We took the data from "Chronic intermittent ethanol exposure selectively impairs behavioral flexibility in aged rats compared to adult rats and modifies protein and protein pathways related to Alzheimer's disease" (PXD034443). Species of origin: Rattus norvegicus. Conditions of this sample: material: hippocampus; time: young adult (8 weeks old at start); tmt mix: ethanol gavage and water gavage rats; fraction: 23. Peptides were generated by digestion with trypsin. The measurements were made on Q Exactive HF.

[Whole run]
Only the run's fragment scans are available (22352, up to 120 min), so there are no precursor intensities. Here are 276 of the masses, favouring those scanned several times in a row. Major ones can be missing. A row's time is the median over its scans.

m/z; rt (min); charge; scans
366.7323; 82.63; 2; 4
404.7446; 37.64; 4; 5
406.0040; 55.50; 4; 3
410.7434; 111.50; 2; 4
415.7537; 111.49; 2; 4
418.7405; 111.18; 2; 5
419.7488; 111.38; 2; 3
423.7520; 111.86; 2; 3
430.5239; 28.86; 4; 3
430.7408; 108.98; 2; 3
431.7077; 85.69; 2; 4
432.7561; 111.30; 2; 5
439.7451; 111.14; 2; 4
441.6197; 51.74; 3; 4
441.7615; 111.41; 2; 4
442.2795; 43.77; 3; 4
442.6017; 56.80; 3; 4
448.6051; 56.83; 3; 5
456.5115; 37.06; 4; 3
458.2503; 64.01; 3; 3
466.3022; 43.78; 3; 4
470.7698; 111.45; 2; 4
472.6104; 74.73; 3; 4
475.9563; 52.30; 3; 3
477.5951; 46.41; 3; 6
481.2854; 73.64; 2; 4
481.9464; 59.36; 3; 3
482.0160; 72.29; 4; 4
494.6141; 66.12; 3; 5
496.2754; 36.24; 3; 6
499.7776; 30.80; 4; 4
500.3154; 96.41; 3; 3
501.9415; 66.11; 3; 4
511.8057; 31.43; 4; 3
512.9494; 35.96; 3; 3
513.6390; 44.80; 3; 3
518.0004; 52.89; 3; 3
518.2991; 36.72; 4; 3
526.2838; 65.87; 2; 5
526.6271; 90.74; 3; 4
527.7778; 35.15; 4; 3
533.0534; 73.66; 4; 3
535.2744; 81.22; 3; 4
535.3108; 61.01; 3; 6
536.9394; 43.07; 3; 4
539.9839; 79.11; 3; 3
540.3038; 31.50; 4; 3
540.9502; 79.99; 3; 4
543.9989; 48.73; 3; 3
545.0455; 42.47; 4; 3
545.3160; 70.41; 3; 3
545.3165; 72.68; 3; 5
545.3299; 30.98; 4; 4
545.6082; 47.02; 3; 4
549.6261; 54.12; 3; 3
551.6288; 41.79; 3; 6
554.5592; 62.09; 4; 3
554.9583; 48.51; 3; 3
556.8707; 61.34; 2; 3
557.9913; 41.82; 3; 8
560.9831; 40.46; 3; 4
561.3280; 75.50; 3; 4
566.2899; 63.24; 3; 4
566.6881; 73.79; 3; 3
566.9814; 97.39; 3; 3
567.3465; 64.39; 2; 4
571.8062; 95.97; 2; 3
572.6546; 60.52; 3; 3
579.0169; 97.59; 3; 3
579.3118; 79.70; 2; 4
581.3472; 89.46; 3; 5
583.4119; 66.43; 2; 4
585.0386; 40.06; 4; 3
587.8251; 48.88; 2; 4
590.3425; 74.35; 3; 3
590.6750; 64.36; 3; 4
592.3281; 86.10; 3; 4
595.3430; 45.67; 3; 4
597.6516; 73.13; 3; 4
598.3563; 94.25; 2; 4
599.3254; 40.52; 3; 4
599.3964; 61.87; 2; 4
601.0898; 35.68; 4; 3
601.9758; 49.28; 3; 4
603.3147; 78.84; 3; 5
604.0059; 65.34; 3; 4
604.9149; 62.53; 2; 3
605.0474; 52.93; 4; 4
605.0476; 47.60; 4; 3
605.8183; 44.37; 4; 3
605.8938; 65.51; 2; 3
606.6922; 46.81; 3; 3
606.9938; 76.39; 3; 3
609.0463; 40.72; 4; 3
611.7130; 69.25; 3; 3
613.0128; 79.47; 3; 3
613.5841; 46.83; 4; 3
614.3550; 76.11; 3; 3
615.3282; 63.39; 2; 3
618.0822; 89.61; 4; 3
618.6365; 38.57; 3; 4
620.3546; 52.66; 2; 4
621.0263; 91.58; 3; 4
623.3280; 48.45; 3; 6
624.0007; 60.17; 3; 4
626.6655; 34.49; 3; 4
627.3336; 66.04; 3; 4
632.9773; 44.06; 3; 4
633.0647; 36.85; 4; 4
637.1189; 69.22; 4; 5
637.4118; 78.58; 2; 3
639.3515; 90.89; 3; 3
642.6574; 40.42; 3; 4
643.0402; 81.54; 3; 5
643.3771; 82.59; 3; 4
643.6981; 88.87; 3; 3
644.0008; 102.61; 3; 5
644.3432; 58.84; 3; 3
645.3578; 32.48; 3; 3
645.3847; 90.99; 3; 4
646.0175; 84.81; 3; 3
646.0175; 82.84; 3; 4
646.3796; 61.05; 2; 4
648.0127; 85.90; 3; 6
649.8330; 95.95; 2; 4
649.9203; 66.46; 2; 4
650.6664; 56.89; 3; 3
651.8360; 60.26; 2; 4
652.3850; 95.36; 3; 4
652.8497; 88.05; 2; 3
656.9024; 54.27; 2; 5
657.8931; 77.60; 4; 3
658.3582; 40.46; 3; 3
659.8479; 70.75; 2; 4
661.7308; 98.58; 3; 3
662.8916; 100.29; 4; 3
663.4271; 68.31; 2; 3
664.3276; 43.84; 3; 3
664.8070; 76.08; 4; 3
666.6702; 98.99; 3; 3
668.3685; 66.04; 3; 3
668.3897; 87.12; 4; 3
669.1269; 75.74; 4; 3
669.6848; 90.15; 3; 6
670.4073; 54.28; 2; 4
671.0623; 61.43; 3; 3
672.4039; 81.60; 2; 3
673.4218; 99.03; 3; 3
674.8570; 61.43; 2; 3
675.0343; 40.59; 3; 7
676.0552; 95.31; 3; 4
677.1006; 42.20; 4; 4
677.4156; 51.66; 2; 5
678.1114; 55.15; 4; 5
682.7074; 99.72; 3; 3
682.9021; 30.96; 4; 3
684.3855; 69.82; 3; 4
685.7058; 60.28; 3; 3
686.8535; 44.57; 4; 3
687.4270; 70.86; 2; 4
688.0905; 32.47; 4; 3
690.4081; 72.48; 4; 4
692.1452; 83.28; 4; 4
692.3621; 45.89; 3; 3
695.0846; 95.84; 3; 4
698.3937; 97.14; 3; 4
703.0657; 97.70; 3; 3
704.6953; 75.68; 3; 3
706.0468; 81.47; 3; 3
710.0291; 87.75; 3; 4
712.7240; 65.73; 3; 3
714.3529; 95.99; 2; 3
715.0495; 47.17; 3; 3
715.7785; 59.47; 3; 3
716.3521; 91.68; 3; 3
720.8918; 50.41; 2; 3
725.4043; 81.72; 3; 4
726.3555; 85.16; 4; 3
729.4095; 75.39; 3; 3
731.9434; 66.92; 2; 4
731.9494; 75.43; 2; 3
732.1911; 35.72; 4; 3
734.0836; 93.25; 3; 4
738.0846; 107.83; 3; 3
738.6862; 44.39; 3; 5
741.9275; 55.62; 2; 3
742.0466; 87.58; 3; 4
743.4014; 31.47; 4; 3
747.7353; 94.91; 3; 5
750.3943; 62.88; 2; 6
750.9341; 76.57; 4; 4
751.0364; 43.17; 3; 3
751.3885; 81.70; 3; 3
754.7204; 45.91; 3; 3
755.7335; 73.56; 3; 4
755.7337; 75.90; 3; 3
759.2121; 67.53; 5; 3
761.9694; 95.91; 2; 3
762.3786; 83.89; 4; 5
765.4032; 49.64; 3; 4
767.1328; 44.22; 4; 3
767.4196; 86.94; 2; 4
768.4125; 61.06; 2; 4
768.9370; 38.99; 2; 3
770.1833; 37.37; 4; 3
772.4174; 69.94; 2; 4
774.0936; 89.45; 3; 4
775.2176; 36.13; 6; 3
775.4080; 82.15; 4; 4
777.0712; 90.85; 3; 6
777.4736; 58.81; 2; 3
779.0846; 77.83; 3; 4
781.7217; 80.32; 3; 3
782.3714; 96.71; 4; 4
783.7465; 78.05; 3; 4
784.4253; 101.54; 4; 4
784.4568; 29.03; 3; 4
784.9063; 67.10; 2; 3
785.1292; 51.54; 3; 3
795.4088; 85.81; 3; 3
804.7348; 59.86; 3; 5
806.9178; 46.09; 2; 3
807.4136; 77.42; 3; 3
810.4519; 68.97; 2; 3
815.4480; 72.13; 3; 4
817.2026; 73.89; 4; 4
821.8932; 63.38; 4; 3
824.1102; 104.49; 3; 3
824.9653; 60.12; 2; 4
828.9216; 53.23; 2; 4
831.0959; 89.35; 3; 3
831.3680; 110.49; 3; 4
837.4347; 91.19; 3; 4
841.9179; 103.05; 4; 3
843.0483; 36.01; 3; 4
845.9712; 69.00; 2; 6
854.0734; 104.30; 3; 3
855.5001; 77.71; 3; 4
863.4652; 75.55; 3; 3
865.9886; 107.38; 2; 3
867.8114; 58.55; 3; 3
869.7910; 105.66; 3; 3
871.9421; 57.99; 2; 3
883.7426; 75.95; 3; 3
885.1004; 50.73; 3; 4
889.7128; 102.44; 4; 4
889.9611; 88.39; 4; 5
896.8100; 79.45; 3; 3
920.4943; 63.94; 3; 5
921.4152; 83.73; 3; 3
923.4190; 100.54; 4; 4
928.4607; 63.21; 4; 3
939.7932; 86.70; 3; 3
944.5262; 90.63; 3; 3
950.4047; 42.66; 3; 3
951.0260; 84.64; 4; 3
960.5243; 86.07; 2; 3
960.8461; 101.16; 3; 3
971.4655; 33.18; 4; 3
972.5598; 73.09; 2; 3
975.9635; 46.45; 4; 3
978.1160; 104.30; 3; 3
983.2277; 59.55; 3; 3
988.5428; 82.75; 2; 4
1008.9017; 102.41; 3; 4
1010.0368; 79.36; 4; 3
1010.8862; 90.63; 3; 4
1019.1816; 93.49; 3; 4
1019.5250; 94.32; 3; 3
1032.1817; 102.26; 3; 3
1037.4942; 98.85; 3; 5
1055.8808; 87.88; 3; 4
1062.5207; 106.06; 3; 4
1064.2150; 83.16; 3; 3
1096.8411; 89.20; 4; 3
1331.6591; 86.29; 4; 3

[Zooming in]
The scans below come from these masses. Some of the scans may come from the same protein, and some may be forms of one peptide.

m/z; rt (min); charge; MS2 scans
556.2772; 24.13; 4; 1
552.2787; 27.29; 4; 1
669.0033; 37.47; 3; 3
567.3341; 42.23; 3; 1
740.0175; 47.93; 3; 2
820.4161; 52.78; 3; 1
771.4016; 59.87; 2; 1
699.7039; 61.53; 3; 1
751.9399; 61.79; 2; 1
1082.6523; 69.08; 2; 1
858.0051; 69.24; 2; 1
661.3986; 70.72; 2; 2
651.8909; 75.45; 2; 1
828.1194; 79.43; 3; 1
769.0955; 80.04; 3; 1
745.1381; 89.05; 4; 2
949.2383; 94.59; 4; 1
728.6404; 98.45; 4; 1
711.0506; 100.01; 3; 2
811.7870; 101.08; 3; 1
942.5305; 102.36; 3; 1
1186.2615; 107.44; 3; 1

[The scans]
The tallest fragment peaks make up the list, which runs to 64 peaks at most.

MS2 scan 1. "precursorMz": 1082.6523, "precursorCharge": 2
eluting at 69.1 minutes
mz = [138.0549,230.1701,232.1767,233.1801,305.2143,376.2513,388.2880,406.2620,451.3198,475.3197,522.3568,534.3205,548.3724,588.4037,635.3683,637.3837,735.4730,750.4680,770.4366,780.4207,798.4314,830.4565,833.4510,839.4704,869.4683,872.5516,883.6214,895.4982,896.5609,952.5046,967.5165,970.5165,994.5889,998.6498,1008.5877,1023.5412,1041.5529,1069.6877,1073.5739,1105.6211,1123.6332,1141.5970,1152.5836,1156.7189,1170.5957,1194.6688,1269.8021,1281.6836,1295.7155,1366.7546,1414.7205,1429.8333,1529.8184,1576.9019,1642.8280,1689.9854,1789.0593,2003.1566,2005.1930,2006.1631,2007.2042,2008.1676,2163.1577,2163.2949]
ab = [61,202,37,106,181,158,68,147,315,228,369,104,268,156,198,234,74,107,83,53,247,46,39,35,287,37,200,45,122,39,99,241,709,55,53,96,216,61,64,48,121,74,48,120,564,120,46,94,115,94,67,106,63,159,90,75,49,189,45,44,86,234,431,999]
Best hit: [TMTpro]-AVIFC[Carbamidomethyl]LSADK[TMTpro]K[TMTpro]
Match confidence: almost certain, 99%
Annotation: 451.3198 y1, 883.6214 y2, 998.6498 y3, 1069.6877 y4, 1156.7189 y5, 1269.8021 y6, 1429.8333 y7, 1576.9019 y8, 1689.9854 y9, 1789.0593 y10, 376.2513 b1, 475.3197 b2, 588.4037 b3, 735.4730 b4, 895.4982 b5, 1008.5877 b6, 1281.6836 b9, 305.2143 tag ion

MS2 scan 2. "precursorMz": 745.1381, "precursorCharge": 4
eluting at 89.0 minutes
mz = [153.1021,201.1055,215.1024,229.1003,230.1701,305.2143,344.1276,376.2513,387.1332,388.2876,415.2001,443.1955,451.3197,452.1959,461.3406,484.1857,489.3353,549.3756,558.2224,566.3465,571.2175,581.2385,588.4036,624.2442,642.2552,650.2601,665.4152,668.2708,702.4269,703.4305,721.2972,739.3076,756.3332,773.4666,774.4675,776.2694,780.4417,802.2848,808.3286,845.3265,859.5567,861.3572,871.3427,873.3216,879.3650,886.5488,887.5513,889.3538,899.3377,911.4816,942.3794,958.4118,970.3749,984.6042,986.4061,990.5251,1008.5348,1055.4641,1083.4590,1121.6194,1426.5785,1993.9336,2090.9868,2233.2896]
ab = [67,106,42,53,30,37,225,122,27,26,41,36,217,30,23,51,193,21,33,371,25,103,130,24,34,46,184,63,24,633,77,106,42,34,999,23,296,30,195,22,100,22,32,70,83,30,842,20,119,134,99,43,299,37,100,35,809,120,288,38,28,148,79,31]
Best hit: [TMTpro]-AIVDALPPPC[Carbamidomethyl]ESAC[Carbamidomethyl]ALPMDVDK[TMTpro]
Match confidence: almost certain, 99%
Annotation: 451.3197 y1, 566.3465 y2, 665.4152 y3, 780.4417 y4, 911.4816 y5, 1008.5348 y6, 1121.6194 y7, 1993.9336 y15, 2090.9868 y16, 376.2513 b1, 489.3353 b2, 588.4036 b3, 703.4305 b4, 774.4675 b5, 887.5513 b6, 984.6042 b7, 990.5251 y6-18, 461.3406 a2, 859.5567 a6, 201.1055 int(PM-28), 215.1024 int(VD), 229.1003 int(PM), 344.1276 int(PMD), 387.1332 int(PC[Carbamidomethyl]E), 443.1955 int(PMDV), 452.1959 int(PPPC[Carbamidomethyl]), 484.1857 int(PPC[Carbamidomethyl]E), 558.2224 int(PMDVD), 571.2175 int(PPC[Carbamidomethyl]ES), 581.2385 int(PPPC[Carbamidomethyl]E), 642.2552 int(PPC[Carbamidomethyl]ESA), 668.2708 int(PPPC[Carbamidomethyl]ES), 305.2143 tag ion

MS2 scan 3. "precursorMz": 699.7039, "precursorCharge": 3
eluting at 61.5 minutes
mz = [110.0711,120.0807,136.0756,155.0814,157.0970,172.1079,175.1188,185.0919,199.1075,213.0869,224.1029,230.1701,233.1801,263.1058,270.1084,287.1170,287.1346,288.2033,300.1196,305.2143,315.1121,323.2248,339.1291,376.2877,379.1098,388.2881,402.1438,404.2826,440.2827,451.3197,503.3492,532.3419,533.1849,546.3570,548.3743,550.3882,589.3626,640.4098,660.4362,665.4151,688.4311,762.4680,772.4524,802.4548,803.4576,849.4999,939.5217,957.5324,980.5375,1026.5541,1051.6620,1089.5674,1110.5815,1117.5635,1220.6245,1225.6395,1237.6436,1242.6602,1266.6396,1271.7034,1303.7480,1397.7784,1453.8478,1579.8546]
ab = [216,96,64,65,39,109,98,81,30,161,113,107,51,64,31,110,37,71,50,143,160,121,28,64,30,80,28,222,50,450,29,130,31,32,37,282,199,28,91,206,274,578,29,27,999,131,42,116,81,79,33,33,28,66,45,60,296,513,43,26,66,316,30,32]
Best hit: [TMTpro]-VQGVDPGC[Carbamidomethyl]MSPDVK[TMTpro]
Match confidence: almost certain, 99%
Annotation: 451.3197 y1, 550.3882 y2, 665.4151 y3, 762.4680 y4, 849.4999 y5, 980.5375 y6, 404.2826 b1, 532.3419 b2, 589.3626 b3, 688.4311 b4, 803.4576 b5, 957.5324 b7, 1117.5635 b8, 939.5217 b7-18, 376.2877 a1, 660.4362 a4, 1089.5674 a8, 155.0814 int(PG), 157.0970 int(GV), 185.0919 int(SP), 213.0869 int(DP), 270.1084 int(DPG), 300.1196 int(SPD), 315.1121 int(PGC[Carbamidomethyl]), 379.1098 int(C[Carbamidomethyl]MS), 533.1849 int(PGC[Carbamidomethyl]MS), 305.2143 tag ion

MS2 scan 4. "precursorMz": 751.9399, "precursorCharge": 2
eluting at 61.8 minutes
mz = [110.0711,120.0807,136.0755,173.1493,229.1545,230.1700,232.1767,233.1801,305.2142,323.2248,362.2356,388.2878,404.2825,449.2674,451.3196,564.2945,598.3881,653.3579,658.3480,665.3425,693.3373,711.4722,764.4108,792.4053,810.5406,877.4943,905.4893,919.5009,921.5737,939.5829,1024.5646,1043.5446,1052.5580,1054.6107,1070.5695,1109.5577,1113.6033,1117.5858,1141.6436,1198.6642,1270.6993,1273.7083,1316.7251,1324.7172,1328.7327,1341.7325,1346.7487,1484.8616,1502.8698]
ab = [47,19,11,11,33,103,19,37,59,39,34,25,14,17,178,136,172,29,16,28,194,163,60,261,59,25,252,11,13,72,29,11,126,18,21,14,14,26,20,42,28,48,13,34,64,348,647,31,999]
Best hit: [TMTpro]-GSDEVLFK[TMTpro]
Match confidence: almost certain, 99%
Annotation: 451.3196 y1, 598.3881 y2, 711.4722 y3, 810.5406 y4, 939.5829 y5, 1054.6107 y6, 1141.6436 y7, 362.2356 b1, 449.2674 b2, 564.2945 b3, 693.3373 b4, 792.4053 b5, 905.4893 b6, 1052.5580 b7, 921.5737 y5-18, 665.3425 a4, 764.4108 a5, 877.4943 a6, 1024.5646 a7, 1502.8698 precursor, 120.0807 immonium F, 305.2142 tag ion

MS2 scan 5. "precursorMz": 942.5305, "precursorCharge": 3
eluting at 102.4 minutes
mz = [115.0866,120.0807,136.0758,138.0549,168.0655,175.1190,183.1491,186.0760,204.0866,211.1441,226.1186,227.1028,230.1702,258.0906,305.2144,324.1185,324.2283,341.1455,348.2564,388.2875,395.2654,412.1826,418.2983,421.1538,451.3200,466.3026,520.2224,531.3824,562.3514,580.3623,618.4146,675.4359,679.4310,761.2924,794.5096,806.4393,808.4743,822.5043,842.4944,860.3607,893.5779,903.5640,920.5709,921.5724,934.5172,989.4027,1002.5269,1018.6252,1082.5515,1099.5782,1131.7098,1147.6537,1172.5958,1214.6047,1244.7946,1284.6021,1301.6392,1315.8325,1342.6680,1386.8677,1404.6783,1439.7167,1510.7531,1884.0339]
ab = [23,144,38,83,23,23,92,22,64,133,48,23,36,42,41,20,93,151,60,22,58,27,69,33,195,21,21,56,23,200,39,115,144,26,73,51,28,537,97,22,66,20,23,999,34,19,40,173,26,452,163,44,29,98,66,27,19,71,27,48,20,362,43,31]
Best hit: [TMTpro]-LLSGFVPLLAAPQDPC[Carbamidomethyl]YVEK[TMTpro]
Match confidence: almost certain, 99%
Annotation: 451.3200 y1, 580.3623 y2, 679.4310 y3, 842.4944 y4, 1002.5269 y5, 1099.5782 y6, 1214.6047 y7, 1342.6680 y8, 1439.7167 y9, 1510.7531 y10, 418.2983 b1, 531.3824 b2, 618.4146 b3, 675.4359 b4, 822.5043 b5, 921.5724 b6, 1018.6252 b7, 1131.7098 b8, 1244.7946 b9, 1315.8325 b10, 1386.8677 b11, 562.3514 y2-18, 1082.5515 y6-17, 903.5640 b6-18, 794.5096 a5, 893.5779 a6, 183.1491 int(PL-28), 211.1441 int(PL), 226.1186 int(PQ), 258.0906 int(PC[Carbamidomethyl]), 324.2283 int(PLL), 341.1455 int(PQD), 395.2654 int(PLLA), 412.1826 int(APQD), 421.1538 int(PC[Carbamidomethyl]Y), 466.3026 int(PLLAA), 520.2224 int(PC[Carbamidomethyl]YV), 761.2924 int(PQDPC[Carbamidomethyl]Y), 120.0807 immonium F, 136.0758 immonium Y, 305.2144 tag ion

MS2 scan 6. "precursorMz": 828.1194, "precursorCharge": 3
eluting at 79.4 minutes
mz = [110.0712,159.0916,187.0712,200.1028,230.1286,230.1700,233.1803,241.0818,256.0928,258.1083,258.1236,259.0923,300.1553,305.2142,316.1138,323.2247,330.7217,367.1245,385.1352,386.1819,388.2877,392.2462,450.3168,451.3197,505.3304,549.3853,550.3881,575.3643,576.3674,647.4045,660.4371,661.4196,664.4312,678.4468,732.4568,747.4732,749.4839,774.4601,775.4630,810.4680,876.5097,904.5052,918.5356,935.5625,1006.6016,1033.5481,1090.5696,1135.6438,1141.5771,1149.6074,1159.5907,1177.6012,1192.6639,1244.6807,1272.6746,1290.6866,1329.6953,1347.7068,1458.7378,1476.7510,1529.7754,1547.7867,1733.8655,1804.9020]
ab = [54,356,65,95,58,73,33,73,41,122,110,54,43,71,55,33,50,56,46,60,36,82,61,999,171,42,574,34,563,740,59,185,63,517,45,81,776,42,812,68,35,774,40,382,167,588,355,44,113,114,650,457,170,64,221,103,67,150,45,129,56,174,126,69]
Best hit: [TMTpro]-SLAAQEEGSLGEAWAQVK[TMTpro]
Match confidence: almost certain, 99%
Annotation: 451.3197 y1, 550.3881 y2, 678.4468 y3, 749.4839 y4, 935.5625 y5, 1006.6016 y6, 1135.6438 y7, 1192.6639 y8, 392.2462 b1, 505.3304 b2, 576.3674 b3, 647.4045 b4, 775.4630 b5, 904.5052 b6, 1033.5481 b7, 1090.5696 b8, 1177.6012 b9, 1290.6866 b10, 1347.7068 b11, 1476.7510 b12, 1547.7867 b13, 1733.8655 b14, 1804.9020 b15, 660.4371 y3-18, 661.4196 y3-17, 732.4568 y4-17, 918.5356 y5-17, 1159.5907 b9-18, 1272.6746 b10-18, 1329.6953 b11-18, 1458.7378 b12-18, 1529.7754 b13-18, 747.4732 a5, 876.5097 a6, 1149.6074 a9, 187.0712 int(EG), 200.1028 int(AQ), 230.1286 int(AW-28), 241.0818 int(EE-18), 258.1083 int(QE), 258.1236 int(AW), 259.0923 int(EE), 300.1553 int(LGE), 316.1138 int(EEG), 386.1819 int(WAQ), 159.0916 immonium W, 305.2142 tag ion

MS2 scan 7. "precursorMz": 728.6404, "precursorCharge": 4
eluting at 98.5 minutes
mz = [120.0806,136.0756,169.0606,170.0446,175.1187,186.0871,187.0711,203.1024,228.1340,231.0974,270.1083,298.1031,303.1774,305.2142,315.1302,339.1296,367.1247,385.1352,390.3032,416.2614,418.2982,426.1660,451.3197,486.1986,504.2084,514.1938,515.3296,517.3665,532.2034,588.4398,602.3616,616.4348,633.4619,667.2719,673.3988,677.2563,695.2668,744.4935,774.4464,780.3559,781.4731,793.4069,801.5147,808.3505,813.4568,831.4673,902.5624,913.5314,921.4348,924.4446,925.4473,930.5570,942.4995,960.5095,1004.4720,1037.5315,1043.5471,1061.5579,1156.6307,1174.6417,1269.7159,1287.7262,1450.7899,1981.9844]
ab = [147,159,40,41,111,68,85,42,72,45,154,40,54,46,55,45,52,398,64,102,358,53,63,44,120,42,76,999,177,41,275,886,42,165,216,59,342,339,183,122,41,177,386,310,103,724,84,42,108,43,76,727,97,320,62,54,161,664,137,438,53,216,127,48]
Best hit: [TMTpro]-IVVQGEPGDDFYIITEGTASVLQR
Match confidence: almost certain, 99%
Annotation: 175.1187 y1, 303.1774 y2, 416.2614 y3, 515.3296 y4, 602.3616 y5, 673.3988 y6, 774.4464 y7, 831.4673 y8, 960.5095 y9, 1061.5579 y10, 1174.6417 y11, 1287.7262 y12, 1450.7899 y13, 1981.9844 y18, 418.2982 b1, 517.3665 b2, 616.4348 b3, 744.4935 b4, 801.5147 b5, 930.5570 b6, 813.4568 y8-18, 942.4995 y9-18, 1043.5471 y10-18, 1156.6307 y11-18, 1269.7159 y12-18, 913.5314 b6-17, 390.3032 a1, 588.4398 a3, 902.5624 a6, 169.0606 int(GE-18), 186.0871 int(QG), 187.0711 int(GE), 203.1024 int(TE-28), 228.1340 int(VQ), 231.0974 int(TE), 270.1083 int(PGD), 315.1302 int(QGE), 385.1352 int(PGDD), 426.1660 int(DFY), 532.2034 int(PGDDF), 695.2668 int(PGDDFY), 120.0806 immonium F, 136.0756 immonium Y, 305.2142 tag ion
Likely co-fragmented peptide: [TMTpro]-EMVEMLFSDDSDLQLATTQK[TMTpro] (4+, m/z 728.12): 451.3197 y1, 781.4731 y4, 793.4069 b4, 924.4446 b5, 1037.5315 b6

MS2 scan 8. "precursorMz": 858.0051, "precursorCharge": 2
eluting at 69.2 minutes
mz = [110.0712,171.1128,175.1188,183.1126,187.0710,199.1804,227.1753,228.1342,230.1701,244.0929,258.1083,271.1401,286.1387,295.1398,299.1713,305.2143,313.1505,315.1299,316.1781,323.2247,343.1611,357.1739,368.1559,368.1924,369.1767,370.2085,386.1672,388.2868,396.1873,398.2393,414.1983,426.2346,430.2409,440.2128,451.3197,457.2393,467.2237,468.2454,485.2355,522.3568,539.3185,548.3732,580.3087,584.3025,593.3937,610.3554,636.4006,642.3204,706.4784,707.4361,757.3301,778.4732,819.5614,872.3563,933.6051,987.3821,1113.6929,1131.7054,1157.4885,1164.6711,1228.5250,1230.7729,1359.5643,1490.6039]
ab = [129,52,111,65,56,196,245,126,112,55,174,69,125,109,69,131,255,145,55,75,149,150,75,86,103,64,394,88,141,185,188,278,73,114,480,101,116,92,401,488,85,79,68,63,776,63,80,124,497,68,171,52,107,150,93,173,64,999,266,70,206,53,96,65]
Best hit: GAVDAAVPTNIIAAK[TMTpro]
Match confidence: almost certain, 99%
Annotation: 451.3197 y1, 522.3568 y2, 593.3937 y3, 706.4784 y4, 819.5614 y5, 933.6051 y6, 1131.7054 y8, 1230.7729 y9, 228.1342 b3, 343.1611 b4, 414.1983 b5, 485.2355 b6, 584.3025 b7, 1113.6929 y8-18, 396.1873 b5-18, 467.2237 b6-18, 457.2393 a6, 171.1128 int(AV), 187.0710 int(DA), 199.1804 int(II-28), 227.1753 int(II), 258.1083 int(DAA), 286.1387 int(AVD), 295.1398 int(PTN-18), 313.1505 int(PTN), 357.1739 int(AVDA), 426.2346 int(PTNI), 539.3185 int(PTNII), 610.3554 int(PTNIIA), 305.2143 tag ion

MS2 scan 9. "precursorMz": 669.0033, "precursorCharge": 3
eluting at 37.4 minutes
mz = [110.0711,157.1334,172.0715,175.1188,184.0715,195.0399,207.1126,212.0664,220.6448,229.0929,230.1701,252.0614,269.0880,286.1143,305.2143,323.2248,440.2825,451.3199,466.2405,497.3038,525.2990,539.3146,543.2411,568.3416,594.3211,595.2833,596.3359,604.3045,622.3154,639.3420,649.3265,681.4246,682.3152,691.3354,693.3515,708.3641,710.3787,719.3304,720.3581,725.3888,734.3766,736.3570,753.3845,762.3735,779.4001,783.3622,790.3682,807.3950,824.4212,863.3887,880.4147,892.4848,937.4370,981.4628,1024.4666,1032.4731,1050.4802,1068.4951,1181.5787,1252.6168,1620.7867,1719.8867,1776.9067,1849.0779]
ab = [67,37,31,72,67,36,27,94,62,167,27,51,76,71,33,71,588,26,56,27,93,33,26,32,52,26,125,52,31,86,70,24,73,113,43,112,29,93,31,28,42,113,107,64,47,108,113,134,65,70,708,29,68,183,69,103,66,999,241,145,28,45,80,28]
Best hit: [TMTpro]-NNGYAISTPTSEQYR
Match confidence: almost certain, 99%
Annotation: 175.1188 y1, 466.2405 y3, 595.2833 y4, 682.3152 y5, 783.3622 y6, 880.4147 y7, 981.4628 y8, 1068.4951 y9, 1181.5787 y10, 1252.6168 y11, 753.3845 b4, 824.4212 b5, 863.3887 y7-17, 1050.4802 y9-18, 736.3570 b4-17, 807.3950 b5-17, 725.3888 a4, 172.0715 int(NG), 543.2411 int(PTSEQ), 305.2143 tag ion

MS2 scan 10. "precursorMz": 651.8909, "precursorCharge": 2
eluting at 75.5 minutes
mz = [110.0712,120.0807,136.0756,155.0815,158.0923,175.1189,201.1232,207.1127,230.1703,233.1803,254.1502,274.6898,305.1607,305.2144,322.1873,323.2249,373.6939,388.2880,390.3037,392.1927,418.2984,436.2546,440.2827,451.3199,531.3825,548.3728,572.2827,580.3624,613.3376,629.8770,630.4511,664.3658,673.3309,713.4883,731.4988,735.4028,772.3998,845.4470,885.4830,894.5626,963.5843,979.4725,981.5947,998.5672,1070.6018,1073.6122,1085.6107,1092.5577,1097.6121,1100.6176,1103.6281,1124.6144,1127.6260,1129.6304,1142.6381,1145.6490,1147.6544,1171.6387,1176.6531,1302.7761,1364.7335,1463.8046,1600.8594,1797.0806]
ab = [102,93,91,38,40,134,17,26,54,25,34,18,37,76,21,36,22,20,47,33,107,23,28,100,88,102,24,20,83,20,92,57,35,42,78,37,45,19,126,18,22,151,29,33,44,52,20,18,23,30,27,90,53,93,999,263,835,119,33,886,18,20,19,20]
Best hit: [TMTpro]-ILVTYSFR
Match confidence: almost certain, 99%
Annotation: 175.1189 y1, 322.1873 y2, 572.2827 y4, 673.3309 y5, 772.3998 y6, 885.4830 y7, 418.2984 b1, 531.3825 b2, 630.4511 b3, 731.4988 b4, 894.5626 b5, 981.5947 b6, 158.0923 y1-17, 305.1607 y2-17, 392.1927 y3-17, 713.4883 b4-18, 963.5843 b6-18, 390.3037 a1, 1302.7761 precursor, 120.0807 immonium F, 136.0756 immonium Y, 305.2144 tag ion

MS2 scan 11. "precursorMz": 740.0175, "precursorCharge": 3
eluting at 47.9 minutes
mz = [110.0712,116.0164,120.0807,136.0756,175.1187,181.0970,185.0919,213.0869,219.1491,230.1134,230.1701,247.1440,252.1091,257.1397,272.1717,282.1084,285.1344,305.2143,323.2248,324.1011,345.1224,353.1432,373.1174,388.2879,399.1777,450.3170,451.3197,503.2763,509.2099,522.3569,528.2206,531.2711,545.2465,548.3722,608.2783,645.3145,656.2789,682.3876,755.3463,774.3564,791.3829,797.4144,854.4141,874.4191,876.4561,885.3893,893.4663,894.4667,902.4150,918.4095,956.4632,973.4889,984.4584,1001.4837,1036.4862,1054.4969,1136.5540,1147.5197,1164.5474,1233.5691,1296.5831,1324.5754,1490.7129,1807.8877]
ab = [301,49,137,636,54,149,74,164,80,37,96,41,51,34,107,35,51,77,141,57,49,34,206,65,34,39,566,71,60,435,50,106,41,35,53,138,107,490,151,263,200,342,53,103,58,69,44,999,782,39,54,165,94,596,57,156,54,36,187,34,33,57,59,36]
Best hit: FVFHNEQVYC[Carbamidomethyl]PDC[Carbamidomethyl]AK[TMTpro]
Match confidence: almost certain, 99%
Annotation: 451.3197 y1, 522.3569 y2, 682.3876 y3, 797.4144 y4, 894.4667 y5, 1054.4969 y6, 247.1440 b2, 531.2711 b4, 645.3145 b5, 774.3564 b6, 902.4150 b7, 1001.4837 b8, 1164.5474 b9, 1324.5754 b10, 876.4561 y5-18, 1036.4862 y6-18, 885.3893 b7-17, 984.4584 b8-17, 1147.5197 b9-17, 219.1491 a2, 503.2763 a4, 874.4191 a7, 973.4889 a8, 1136.5540 a9, 1296.5831 a10, 185.0919 int(PD-28), 213.0869 int(PD), 252.1091 int(HN), 257.1397 int(FH-28), 285.1344 int(FH), 324.1011 int(YC[Carbamidomethyl]), 373.1174 int(C[Carbamidomethyl]PD), 399.1777 int(FHN), 509.2099 int(HNEQ), 528.2206 int(FHNE), 110.0712 immonium H, 120.0807 immonium F, 136.0756 immonium Y, 305.2143 tag ion

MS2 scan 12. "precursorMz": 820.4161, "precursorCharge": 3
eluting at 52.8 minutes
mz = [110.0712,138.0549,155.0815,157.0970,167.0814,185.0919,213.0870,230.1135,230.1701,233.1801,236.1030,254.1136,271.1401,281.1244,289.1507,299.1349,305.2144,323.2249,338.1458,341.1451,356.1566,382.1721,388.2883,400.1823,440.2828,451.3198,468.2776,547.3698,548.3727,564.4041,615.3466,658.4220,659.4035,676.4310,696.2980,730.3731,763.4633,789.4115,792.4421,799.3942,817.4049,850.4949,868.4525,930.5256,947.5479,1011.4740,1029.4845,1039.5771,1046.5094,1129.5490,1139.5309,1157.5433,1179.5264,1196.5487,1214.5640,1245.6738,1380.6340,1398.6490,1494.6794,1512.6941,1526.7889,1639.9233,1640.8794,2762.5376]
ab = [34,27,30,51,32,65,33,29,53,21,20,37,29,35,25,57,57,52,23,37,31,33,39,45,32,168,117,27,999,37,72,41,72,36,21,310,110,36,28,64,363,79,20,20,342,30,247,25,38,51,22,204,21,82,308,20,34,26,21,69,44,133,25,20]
Best hit: [TMTpro]-YFDSPDQGPSNPSSQPK[TMTpro]
Match confidence: almost certain, 99%
Annotation: 451.3198 y1, 548.3727 y2, 676.4310 y3, 763.4633 y4, 850.4949 y5, 947.5479 y6, 1245.6738 y9, 468.2776 b1, 615.3466 b2, 730.3731 b3, 817.4049 b4, 1029.4845 b6, 1157.5433 b7, 1214.5640 b8, 1398.6490 b10, 1512.6941 b11, 658.4220 y3-18, 659.4035 y3-17, 930.5256 y6-17, 799.3942 b4-18, 1011.4740 b6-18, 1139.5309 b7-18, 1196.5487 b8-18, 1380.6340 b10-18, 1494.6794 b11-18, 440.2828 a1, 789.4115 a4, 1129.5490 a7, 155.0815 int(GP), 157.0970 int(SP-28), 167.0814 int(SP-18), 185.0919 int(SP), 213.0870 int(PD), 281.1244 int(PSN-18), 299.1349 int(PSN), 341.1451 int(PDQ), 356.1566 int(GPSN), 400.1823 int(PSSQ), 305.2144 tag ion

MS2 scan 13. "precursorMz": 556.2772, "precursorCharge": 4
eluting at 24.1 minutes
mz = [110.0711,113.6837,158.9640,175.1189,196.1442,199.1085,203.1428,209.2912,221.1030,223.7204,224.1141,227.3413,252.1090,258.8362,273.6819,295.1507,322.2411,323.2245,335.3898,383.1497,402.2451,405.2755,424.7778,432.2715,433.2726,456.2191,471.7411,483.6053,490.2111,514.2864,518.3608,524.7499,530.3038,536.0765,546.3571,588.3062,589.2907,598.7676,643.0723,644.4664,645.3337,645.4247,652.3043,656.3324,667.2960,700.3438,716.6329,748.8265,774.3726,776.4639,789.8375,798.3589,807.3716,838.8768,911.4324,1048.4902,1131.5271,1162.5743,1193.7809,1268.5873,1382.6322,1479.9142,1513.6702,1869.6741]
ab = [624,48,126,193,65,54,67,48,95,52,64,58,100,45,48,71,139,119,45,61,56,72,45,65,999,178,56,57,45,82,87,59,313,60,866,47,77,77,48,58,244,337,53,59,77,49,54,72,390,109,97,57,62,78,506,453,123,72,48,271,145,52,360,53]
Best hit: [TMTpro]-QLVMNHM[Oxidation]HHEDQQVR
Match confidence: almost certain, 98%
Annotation: 175.1189 y1, 402.2451 y3, 530.3038 y4, 645.3337 y5, 774.3726 y6, 911.4324 y7, 456.2191 y7^2, 1048.4902 y8, 524.7499 y8^2, 838.8768 y13^2, 433.2726 b1, 546.3571 b2, 645.4247 b3, 776.4639 b4, 514.2864 b6^2, 656.3324 b8^2, 1131.5271 y9-64, 1268.5873 y10-64, 1382.6322 y11-64, 1513.6702 y12-64, 405.2755 a1, 518.3608 a2, 224.1141 int(NH-28), 252.1090 int(NH), 383.1497 int(MNH), 110.0711 immonium H

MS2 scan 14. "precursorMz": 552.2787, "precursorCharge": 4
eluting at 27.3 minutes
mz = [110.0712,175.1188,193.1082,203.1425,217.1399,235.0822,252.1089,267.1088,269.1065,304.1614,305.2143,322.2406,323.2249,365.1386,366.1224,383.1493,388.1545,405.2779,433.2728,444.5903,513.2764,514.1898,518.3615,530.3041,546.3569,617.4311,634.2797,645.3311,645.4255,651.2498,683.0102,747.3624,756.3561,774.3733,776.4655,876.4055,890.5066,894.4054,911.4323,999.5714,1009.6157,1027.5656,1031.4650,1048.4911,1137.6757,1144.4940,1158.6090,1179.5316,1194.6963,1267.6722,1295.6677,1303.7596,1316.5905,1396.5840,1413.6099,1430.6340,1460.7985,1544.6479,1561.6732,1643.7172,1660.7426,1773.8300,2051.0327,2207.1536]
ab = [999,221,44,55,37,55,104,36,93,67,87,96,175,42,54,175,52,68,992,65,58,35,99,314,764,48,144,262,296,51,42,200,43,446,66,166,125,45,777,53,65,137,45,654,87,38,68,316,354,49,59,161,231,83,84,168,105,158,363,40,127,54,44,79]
Compared with scan 13, the neutral mass is about 15.99 Da lighter. The peaks in common include that scan's b3, b4, y1, y4, y5, y6, y7 and y8.
Best hit: [TMTpro]-QLVMNHMHHEDQQVR
Match confidence: almost certain, 99%
Annotation: 175.1188 y1, 530.3041 y4, 645.3311 y5, 774.3733 y6, 911.4323 y7, 1048.4911 y8, 1179.5316 y9, 1316.5905 y10, 1430.6340 y11, 1561.6732 y12, 1660.7426 y13, 1773.8300 y14, 433.2728 b1, 546.3569 b2, 645.4255 b3, 776.4655 b4, 890.5066 b5, 1027.5656 b6, 1158.6090 b7, 1295.6677 b8, 513.2764 y4-17, 756.3561 y6-18, 894.4054 y7-17, 1031.4650 y8-17, 1413.6099 y11-17, 1544.6479 y12-17, 1643.7172 y13-17, 405.2779 a1, 518.3615 a2, 617.4311 a3, 999.5714 a6, 1267.6722 a8, 252.1089 int(NH), 267.1088 int(HE), 269.1065 int(HM), 383.1493 int(MNH), 514.1898 int(MNHM), 110.0712 immonium H, 305.2143 tag ion

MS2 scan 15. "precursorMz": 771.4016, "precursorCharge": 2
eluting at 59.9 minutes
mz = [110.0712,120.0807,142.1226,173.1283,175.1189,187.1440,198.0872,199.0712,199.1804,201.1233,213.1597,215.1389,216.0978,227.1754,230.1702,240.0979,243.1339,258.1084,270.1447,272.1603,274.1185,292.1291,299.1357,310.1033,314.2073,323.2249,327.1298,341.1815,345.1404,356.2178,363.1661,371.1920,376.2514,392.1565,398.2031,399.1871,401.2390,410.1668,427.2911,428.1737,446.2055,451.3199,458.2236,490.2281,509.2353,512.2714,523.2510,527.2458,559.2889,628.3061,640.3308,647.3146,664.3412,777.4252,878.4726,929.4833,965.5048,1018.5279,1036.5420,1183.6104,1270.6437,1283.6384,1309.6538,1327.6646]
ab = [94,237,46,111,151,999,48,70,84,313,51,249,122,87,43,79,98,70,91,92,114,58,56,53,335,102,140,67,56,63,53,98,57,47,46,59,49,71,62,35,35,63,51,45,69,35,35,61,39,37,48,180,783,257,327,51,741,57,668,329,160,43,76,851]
Best hit: TIGSFASTLPTYQR
Match confidence: almost certain, 99%
Annotation: 175.1189 y1, 777.4252 y6, 965.5048 y8, 1036.5420 y9, 1183.6104 y10, 1270.6437 y11, 1327.6646 y12, 215.1389 b2, 272.1603 b3, 647.3146 y5-17, 1018.5279 y9-18, 1309.6538 y12-18, 341.1815 b4-18, 559.2889 b6-18, 187.1440 a2, 292.1291 int(YQ), 363.1661 int(GSFA), 490.2281 int(PTYQ), 120.0807 immonium F

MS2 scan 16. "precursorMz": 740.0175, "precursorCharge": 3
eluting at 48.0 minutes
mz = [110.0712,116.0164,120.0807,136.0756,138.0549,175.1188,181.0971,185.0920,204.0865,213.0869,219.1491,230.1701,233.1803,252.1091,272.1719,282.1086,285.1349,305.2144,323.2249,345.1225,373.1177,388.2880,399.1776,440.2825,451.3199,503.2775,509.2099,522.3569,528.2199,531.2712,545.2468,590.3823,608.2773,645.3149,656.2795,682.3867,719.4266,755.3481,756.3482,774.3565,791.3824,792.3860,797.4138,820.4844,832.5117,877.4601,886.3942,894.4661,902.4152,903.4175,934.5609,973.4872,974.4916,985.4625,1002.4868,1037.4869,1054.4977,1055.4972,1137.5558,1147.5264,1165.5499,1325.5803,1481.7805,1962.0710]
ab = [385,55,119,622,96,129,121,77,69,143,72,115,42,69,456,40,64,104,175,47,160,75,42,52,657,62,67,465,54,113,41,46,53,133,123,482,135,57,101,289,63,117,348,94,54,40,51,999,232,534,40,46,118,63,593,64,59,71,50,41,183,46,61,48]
Same precursor as scan 11 and at about the same time. Shared peaks include scan 11's b6, b7, y1, y2, y3, y4, y5 and y6.
Best hit: FVFHNEQVYC[Carbamidomethyl]PDC[Carbamidomethyl]AK[TMTpro]
Match confidence: almost certain, 99%
Annotation: 451.3199 y1, 522.3569 y2, 682.3867 y3, 797.4138 y4, 894.4661 y5, 1054.4977 y6, 531.2712 b4, 645.3149 b5, 774.3565 b6, 902.4152 b7, 756.3482 b6-18, 1147.5264 b9-17, 219.1491 a2, 503.2775 a4, 185.0920 int(PD-28), 213.0869 int(PD), 252.1091 int(HN), 285.1349 int(FH), 373.1177 int(C[Carbamidomethyl]PD), 399.1776 int(FHN), 509.2099 int(HNEQ), 528.2199 int(FHNE), 110.0712 immonium H, 120.0807 immonium F, 136.0756 immonium Y, 305.2144 tag ion, 1055.4972 y6 M+1

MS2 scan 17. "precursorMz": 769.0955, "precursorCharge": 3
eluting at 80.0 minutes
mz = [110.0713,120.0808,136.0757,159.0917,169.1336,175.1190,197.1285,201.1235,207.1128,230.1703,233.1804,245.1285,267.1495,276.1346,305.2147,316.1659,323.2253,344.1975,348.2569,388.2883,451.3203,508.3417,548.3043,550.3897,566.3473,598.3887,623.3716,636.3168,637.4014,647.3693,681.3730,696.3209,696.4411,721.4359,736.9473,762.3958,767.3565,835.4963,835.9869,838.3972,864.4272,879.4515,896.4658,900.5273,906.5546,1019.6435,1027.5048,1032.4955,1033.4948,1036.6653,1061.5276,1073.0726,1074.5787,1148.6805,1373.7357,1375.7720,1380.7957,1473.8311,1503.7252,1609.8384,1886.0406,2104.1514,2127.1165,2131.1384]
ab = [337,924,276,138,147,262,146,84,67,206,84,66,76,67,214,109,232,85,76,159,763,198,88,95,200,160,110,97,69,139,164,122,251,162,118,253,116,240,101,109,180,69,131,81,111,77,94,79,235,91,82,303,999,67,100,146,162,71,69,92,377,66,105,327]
Best hit: [TMTpro]-DTDVEYLEIARPPLTLR
Match confidence: highly likely, 90%
Annotation: 175.1190 y1, 696.4411 y6, 1036.6653 y9, 721.4359 y12^2, 1886.0406 y16, 636.3168 b3, 864.4272 b5, 1609.8384 b11, 906.5546 y8-17, 1019.6435 y9-17, 1148.6805 y10-17, 136.0757 immonium Y, 305.2147 tag ion

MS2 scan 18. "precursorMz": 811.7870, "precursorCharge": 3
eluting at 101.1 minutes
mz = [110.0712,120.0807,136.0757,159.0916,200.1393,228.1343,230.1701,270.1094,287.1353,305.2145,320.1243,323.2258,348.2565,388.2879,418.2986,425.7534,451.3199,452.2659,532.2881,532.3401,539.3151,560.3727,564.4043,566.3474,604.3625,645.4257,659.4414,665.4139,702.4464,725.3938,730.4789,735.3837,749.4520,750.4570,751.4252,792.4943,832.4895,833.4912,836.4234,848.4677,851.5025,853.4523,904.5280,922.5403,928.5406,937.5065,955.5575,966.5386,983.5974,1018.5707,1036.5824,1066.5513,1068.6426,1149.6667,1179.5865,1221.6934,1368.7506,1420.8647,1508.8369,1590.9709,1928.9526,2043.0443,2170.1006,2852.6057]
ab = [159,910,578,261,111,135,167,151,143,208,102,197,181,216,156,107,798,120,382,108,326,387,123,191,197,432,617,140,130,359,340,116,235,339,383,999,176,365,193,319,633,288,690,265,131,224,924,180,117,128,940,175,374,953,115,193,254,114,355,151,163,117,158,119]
Best hit: [TMTpro]-LNLFYLANDVIQNC[Carbamidomethyl]K[TMTpro]
Match confidence: almost certain, 99%
Annotation: 451.3199 y1, 725.3938 y3, 853.4523 y4, 966.5386 y5, 418.2986 b1, 532.3401 b2, 645.4257 b3, 792.4943 b4, 955.5575 b5, 1068.6426 b6, 1368.7506 b9, 836.4234 y4-17, 120.0807 immonium F, 136.0757 immonium Y, 305.2145 tag ion

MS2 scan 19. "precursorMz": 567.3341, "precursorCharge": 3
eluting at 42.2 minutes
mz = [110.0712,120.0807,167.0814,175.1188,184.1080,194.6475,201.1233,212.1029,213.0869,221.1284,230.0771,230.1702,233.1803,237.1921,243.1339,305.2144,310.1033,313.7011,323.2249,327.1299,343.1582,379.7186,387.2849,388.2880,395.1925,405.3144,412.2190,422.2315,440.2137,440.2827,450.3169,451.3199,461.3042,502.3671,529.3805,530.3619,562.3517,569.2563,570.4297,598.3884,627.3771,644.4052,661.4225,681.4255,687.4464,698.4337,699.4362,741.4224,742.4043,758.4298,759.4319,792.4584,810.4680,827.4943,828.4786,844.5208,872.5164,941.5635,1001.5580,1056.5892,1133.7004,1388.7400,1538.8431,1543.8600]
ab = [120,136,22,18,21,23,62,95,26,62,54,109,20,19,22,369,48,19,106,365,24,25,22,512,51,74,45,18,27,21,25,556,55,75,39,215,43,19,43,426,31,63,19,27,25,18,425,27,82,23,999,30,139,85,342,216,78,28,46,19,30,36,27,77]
Best hit: K[TMTpro]PNDIETFK[TMTpro]
Match confidence: highly likely, 95%
Annotation: 451.3199 y1, 598.3884 y2, 699.4362 y3, 828.4786 y4, 941.5635 y5, 1056.5892 y6, 530.3619 b2, 644.4052 b3, 759.4319 b4, 872.5164 b5, 1001.5580 b6, 681.4255 y3-18, 810.4680 y4-18, 627.3771 b3-17, 313.7011 b3-18^2, 741.4224 b4-18, 742.4043 b4-17, 405.3144 a1, 502.3671 a2, 844.5208 a5, 184.1080 int(PN-28), 212.1029 int(PN), 230.0771 int(ND), 243.1339 int(IE), 327.1299 int(PND), 343.1582 int(NDI), 440.2137 int(PNDI), 569.2563 int(PNDIE), 120.0807 immonium F, 305.2144 tag ion

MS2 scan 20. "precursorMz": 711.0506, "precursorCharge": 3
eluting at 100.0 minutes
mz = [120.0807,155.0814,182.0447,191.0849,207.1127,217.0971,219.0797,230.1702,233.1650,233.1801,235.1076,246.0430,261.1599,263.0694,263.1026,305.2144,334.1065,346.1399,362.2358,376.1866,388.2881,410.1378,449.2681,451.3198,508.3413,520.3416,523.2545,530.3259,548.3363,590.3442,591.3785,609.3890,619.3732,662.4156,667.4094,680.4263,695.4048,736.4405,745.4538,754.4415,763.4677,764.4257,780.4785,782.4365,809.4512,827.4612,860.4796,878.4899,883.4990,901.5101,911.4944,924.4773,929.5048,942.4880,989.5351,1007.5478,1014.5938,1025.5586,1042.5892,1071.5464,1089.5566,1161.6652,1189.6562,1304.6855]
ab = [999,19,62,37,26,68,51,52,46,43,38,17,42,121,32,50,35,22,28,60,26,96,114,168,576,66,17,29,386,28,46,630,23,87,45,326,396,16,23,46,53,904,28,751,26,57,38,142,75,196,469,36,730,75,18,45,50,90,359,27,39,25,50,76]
Best hit: [TMTpro]-GSVFSFLFDM[Oxidation]ATGK[TMTpro]
Match confidence: almost certain, 99%
Annotation: 451.3198 y1, 508.3413 y2, 609.3890 y3, 680.4263 y4, 827.4612 y5, 942.4880 y6, 1089.5566 y7, 362.2358 b1, 449.2681 b2, 548.3363 b3, 695.4048 b4, 782.4365 b5, 929.5048 b6, 1042.5892 b7, 1189.6562 b8, 1304.6855 b9, 591.3785 y3-18, 662.4156 y4-18, 763.4677 y5-64, 809.4512 y5-18, 878.4899 y6-64, 924.4773 y6-18, 1025.5586 y7-64, 1071.5464 y7-18, 530.3259 b3-18, 764.4257 b5-18, 911.4944 b6-18, 520.3416 a3, 667.4094 a4, 754.4415 a5, 901.5101 a6, 1014.5938 a7, 1161.6652 a8, 191.0849 int(M[Oxidation]A-28), 207.1127 int(FS-28), 217.0971 int(FS-18), 219.0797 int(M[Oxidation]A), 233.1650 int(FL-28), 235.1076 int(FS), 261.1599 int(FL), 263.0694 int(DM[Oxidation]), 263.1026 int(FD), 334.1065 int(DM[Oxidation]A), 376.1866 int(LFD), 410.1378 int(FDM[Oxidation]), 523.2545 int(FLFD), 120.0807 immonium F, 305.2144 tag ion

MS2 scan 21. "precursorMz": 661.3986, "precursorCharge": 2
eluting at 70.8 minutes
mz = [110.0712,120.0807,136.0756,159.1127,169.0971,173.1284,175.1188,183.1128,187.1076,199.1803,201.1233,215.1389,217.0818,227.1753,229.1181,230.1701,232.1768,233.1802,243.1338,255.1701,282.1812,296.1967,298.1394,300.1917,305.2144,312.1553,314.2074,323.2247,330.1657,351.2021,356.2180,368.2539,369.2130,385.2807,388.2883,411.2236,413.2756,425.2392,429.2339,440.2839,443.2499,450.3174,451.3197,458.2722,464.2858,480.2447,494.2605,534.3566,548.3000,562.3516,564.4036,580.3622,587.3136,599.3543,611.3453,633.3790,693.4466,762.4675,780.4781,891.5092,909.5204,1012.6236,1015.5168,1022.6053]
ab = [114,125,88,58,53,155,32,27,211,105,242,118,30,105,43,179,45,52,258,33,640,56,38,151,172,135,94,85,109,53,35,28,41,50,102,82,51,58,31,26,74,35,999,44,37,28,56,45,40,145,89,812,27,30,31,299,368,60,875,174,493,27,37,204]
Best hit: VSILESLEK[TMTpro]
Match confidence: almost certain, 99%
Annotation: 451.3197 y1, 580.3622 y2, 693.4466 y3, 780.4781 y4, 909.5204 y5, 1022.6053 y6, 187.1076 b2, 300.1917 b3, 413.2756 b4, 562.3516 y2-18, 762.4675 y4-18, 891.5092 y5-18, 169.0971 b2-18, 282.1812 b3-18, 611.3453 b6-18, 159.1127 a2, 385.2807 a4, 173.1284 int(SI-28), 183.1128 int(SI-18), 199.1803 int(IL-28), 201.1233 int(SI), 215.1389 int(LE-28), 217.0818 int(ES), 227.1753 int(IL), 243.1338 int(LE), 296.1967 int(SIL-18), 312.1553 int(LES-18), 314.2074 int(SIL), 330.1657 int(LES), 356.2180 int(ILE), 443.2499 int(SILE), 305.2144 tag ion

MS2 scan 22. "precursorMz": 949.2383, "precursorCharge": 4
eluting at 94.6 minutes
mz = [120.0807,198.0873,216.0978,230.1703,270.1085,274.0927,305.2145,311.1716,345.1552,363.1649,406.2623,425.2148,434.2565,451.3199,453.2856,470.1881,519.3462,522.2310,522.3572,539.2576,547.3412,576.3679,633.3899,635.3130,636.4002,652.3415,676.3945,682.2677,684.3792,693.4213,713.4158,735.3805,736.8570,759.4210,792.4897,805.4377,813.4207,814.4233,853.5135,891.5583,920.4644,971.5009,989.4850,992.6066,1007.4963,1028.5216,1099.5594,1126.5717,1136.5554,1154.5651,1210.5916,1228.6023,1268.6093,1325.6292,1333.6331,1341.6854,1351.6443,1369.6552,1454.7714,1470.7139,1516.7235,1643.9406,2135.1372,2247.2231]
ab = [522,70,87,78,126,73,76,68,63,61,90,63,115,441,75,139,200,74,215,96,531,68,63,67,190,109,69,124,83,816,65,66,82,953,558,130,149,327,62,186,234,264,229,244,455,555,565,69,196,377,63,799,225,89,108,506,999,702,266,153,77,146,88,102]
Best hit: [TMTpro]-EIPDPDGAELLC[Carbamidomethyl]C[Carbamidomethyl]TFQPVNNNLTVVGNAK[TMTpro]
Match confidence: almost certain, 99%
Annotation: 451.3199 y1, 522.3572 y2, 636.4002 y3, 693.4213 y4, 792.4897 y5, 891.5583 y6, 992.6066 y7, 1643.9406 y13, 434.2565 b1, 547.3412 b2, 759.4210 b4, 971.5009 b6, 1028.5216 b7, 1099.5594 b8, 1228.6023 b9, 1341.6854 b10, 1454.7714 b11, 676.3945 y4-17, 1210.5916 b9-18, 406.2623 a1, 519.3462 a2, 270.1085 int(PDG), 311.1716 int(PVN), 425.2148 int(PVNN), 470.1881 int(PDGAE), 539.2576 int(PVNNN), 652.3415 int(PVNNNL), 120.0807 immonium F, 305.2145 tag ion

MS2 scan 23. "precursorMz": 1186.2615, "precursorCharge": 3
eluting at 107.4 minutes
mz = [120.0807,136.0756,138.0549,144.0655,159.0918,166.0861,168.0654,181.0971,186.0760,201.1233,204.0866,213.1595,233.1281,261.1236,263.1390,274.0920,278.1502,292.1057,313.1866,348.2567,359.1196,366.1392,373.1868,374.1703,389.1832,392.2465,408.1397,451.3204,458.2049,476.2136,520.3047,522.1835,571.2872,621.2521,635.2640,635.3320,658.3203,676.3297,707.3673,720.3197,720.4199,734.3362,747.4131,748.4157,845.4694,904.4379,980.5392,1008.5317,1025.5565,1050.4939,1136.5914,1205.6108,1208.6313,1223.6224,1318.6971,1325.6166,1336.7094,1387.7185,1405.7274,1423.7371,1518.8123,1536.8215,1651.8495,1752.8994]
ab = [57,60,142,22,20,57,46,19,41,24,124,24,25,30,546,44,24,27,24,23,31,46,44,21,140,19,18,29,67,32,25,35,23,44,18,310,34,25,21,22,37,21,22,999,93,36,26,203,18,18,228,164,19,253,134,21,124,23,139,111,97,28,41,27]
Best hit: [TMTpro]-SQDLPYQSLSIDTFSYLNDEYVVIAQPF
Match confidence: almost certain, 99%
Annotation: 166.0861 y1, 263.1390 y2, 392.2465 b1, 520.3047 b2, 635.3320 b3, 748.4157 b4, 845.4694 b5, 1008.5317 b6, 1136.5914 b7, 1223.6224 b8, 1336.7094 b9, 1423.7371 b10, 1536.8215 b11, 1651.8495 b12, 1752.8994 b13, 373.1868 y3-18, 374.1703 y3-17, 1205.6108 b8-18, 1318.6971 b9-18, 1405.7274 b10-18, 1518.8123 b11-18, 720.4199 a4, 980.5392 a6, 201.1233 int(SL), 213.1595 int(VI), 233.1281 int(PY-28), 261.1236 int(PY), 313.1866 int(IAQ), 359.1196 int(NDE), 389.1832 int(PYQ), 408.1397 int(DEY), 476.2136 int(PYQS), 522.1835 int(NDEY), 676.3297 int(PYQSLS), 120.0807 immonium F, 136.0756 immonium Y

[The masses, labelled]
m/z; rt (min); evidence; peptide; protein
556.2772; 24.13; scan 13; [TMTpro]-QLVMNHM[Oxidation]HHEDQQVR; Atp6v1h
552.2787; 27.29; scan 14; [TMTpro]-QLVMNHMHHEDQQVR; Atp6v1h
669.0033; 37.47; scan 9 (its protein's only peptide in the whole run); [TMTpro]-NNGYAISTPTSEQYR; Bckdha (rests on one peptide)
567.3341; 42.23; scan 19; K[TMTpro]PNDIETFK[TMTpro]; Lgi1
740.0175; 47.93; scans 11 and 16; FVFHNEQVYC[Carbamidomethyl]PDC[Carbamidomethyl]AK[TMTpro]; Fhl1
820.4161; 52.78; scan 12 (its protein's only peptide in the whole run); [TMTpro]-YFDSPDQGPSNPSSQPK[TMTpro]; Zdbf2 (rests on one peptide)
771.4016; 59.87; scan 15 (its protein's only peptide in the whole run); TIGSFASTLPTYQR; Efr3b (rests on one peptide)
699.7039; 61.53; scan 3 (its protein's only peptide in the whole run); [TMTpro]-VQGVDPGC[Carbamidomethyl]MSPDVK[TMTpro]; Limk1 (rests on one peptide)
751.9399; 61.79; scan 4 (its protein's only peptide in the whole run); [TMTpro]-GSDEVLFK[TMTpro]; Rapgef4 (rests on one peptide)
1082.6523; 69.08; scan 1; [TMTpro]-AVIFC[Carbamidomethyl]LSADK[TMTpro]K[TMTpro]; Dstn
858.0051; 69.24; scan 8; GAVDAAVPTNIIAAK[TMTpro]; Atp6v1h
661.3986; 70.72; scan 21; VSILESLEK[TMTpro]; Prkar1b
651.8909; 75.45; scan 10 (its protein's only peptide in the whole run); [TMTpro]-ILVTYSFR; Iqsec2 (rests on one peptide)
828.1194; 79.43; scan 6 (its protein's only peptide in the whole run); [TMTpro]-SLAAQEEGSLGEAWAQVK[TMTpro]; Gas7 (rests on one peptide)
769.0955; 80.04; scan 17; [TMTpro]-DTDVEYLEIARPPLTLR; Lgi1
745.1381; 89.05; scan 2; [TMTpro]-AIVDALPPPC[Carbamidomethyl]ESAC[Carbamidomethyl]ALPMDVDK[TMTpro]; Ppa1
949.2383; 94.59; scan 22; [TMTpro]-EIPDPDGAELLC[Carbamidomethyl]C[Carbamidomethyl]TFQPVNNNLTVVGNAK[TMTpro]; Wdr13
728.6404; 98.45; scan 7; [TMTpro]-IVVQGEPGDDFYIITEGTASVLQR; Prkar1b
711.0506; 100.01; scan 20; [TMTpro]-GSVFSFLFDM[Oxidation]ATGK[TMTpro]; Wdr13
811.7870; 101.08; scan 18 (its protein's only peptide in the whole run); [TMTpro]-LNLFYLANDVIQNC[Carbamidomethyl]K[TMTpro]; Rprd2 (rests on one peptide)
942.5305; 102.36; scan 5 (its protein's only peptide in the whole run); [TMTpro]-LLSGFVPLLAAPQDPC[Carbamidomethyl]YVEK[TMTpro]; Smg6 (rests on one peptide)
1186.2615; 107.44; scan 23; [TMTpro]-SQDLPYQSLSIDTFSYLNDEYVVIAQPF; Lgi1

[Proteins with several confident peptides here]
- Scans 7 and 21: 2 peptides of cAMP-dependent protein kinase type I-beta regulatory subunit (Prkar1b, P81377). These scans cover residues 253-261 and 282-305 of its 381 residues.
- Scans 8, 13 and 14: 2 peptides of V-type proton ATPase subunit H (Atp6v1h, A0A8I5ZWI2). These scans cover residues 8-22 and 435-449 of its 491 residues.
- Scans 17, 19 and 23: 3 peptides of Leucine-rich glioma-inactivated protein 1 (Lgi1, Q8K4Y5). These scans cover residues 229-256, 331-339 and 379-395 of its 557 residues.
- Scans 20 and 22: 2 peptides of WD repeat domain 13 (Wdr13, G3V6Q3). These scans cover residues 254-282 and 326-339 of its 485 residues.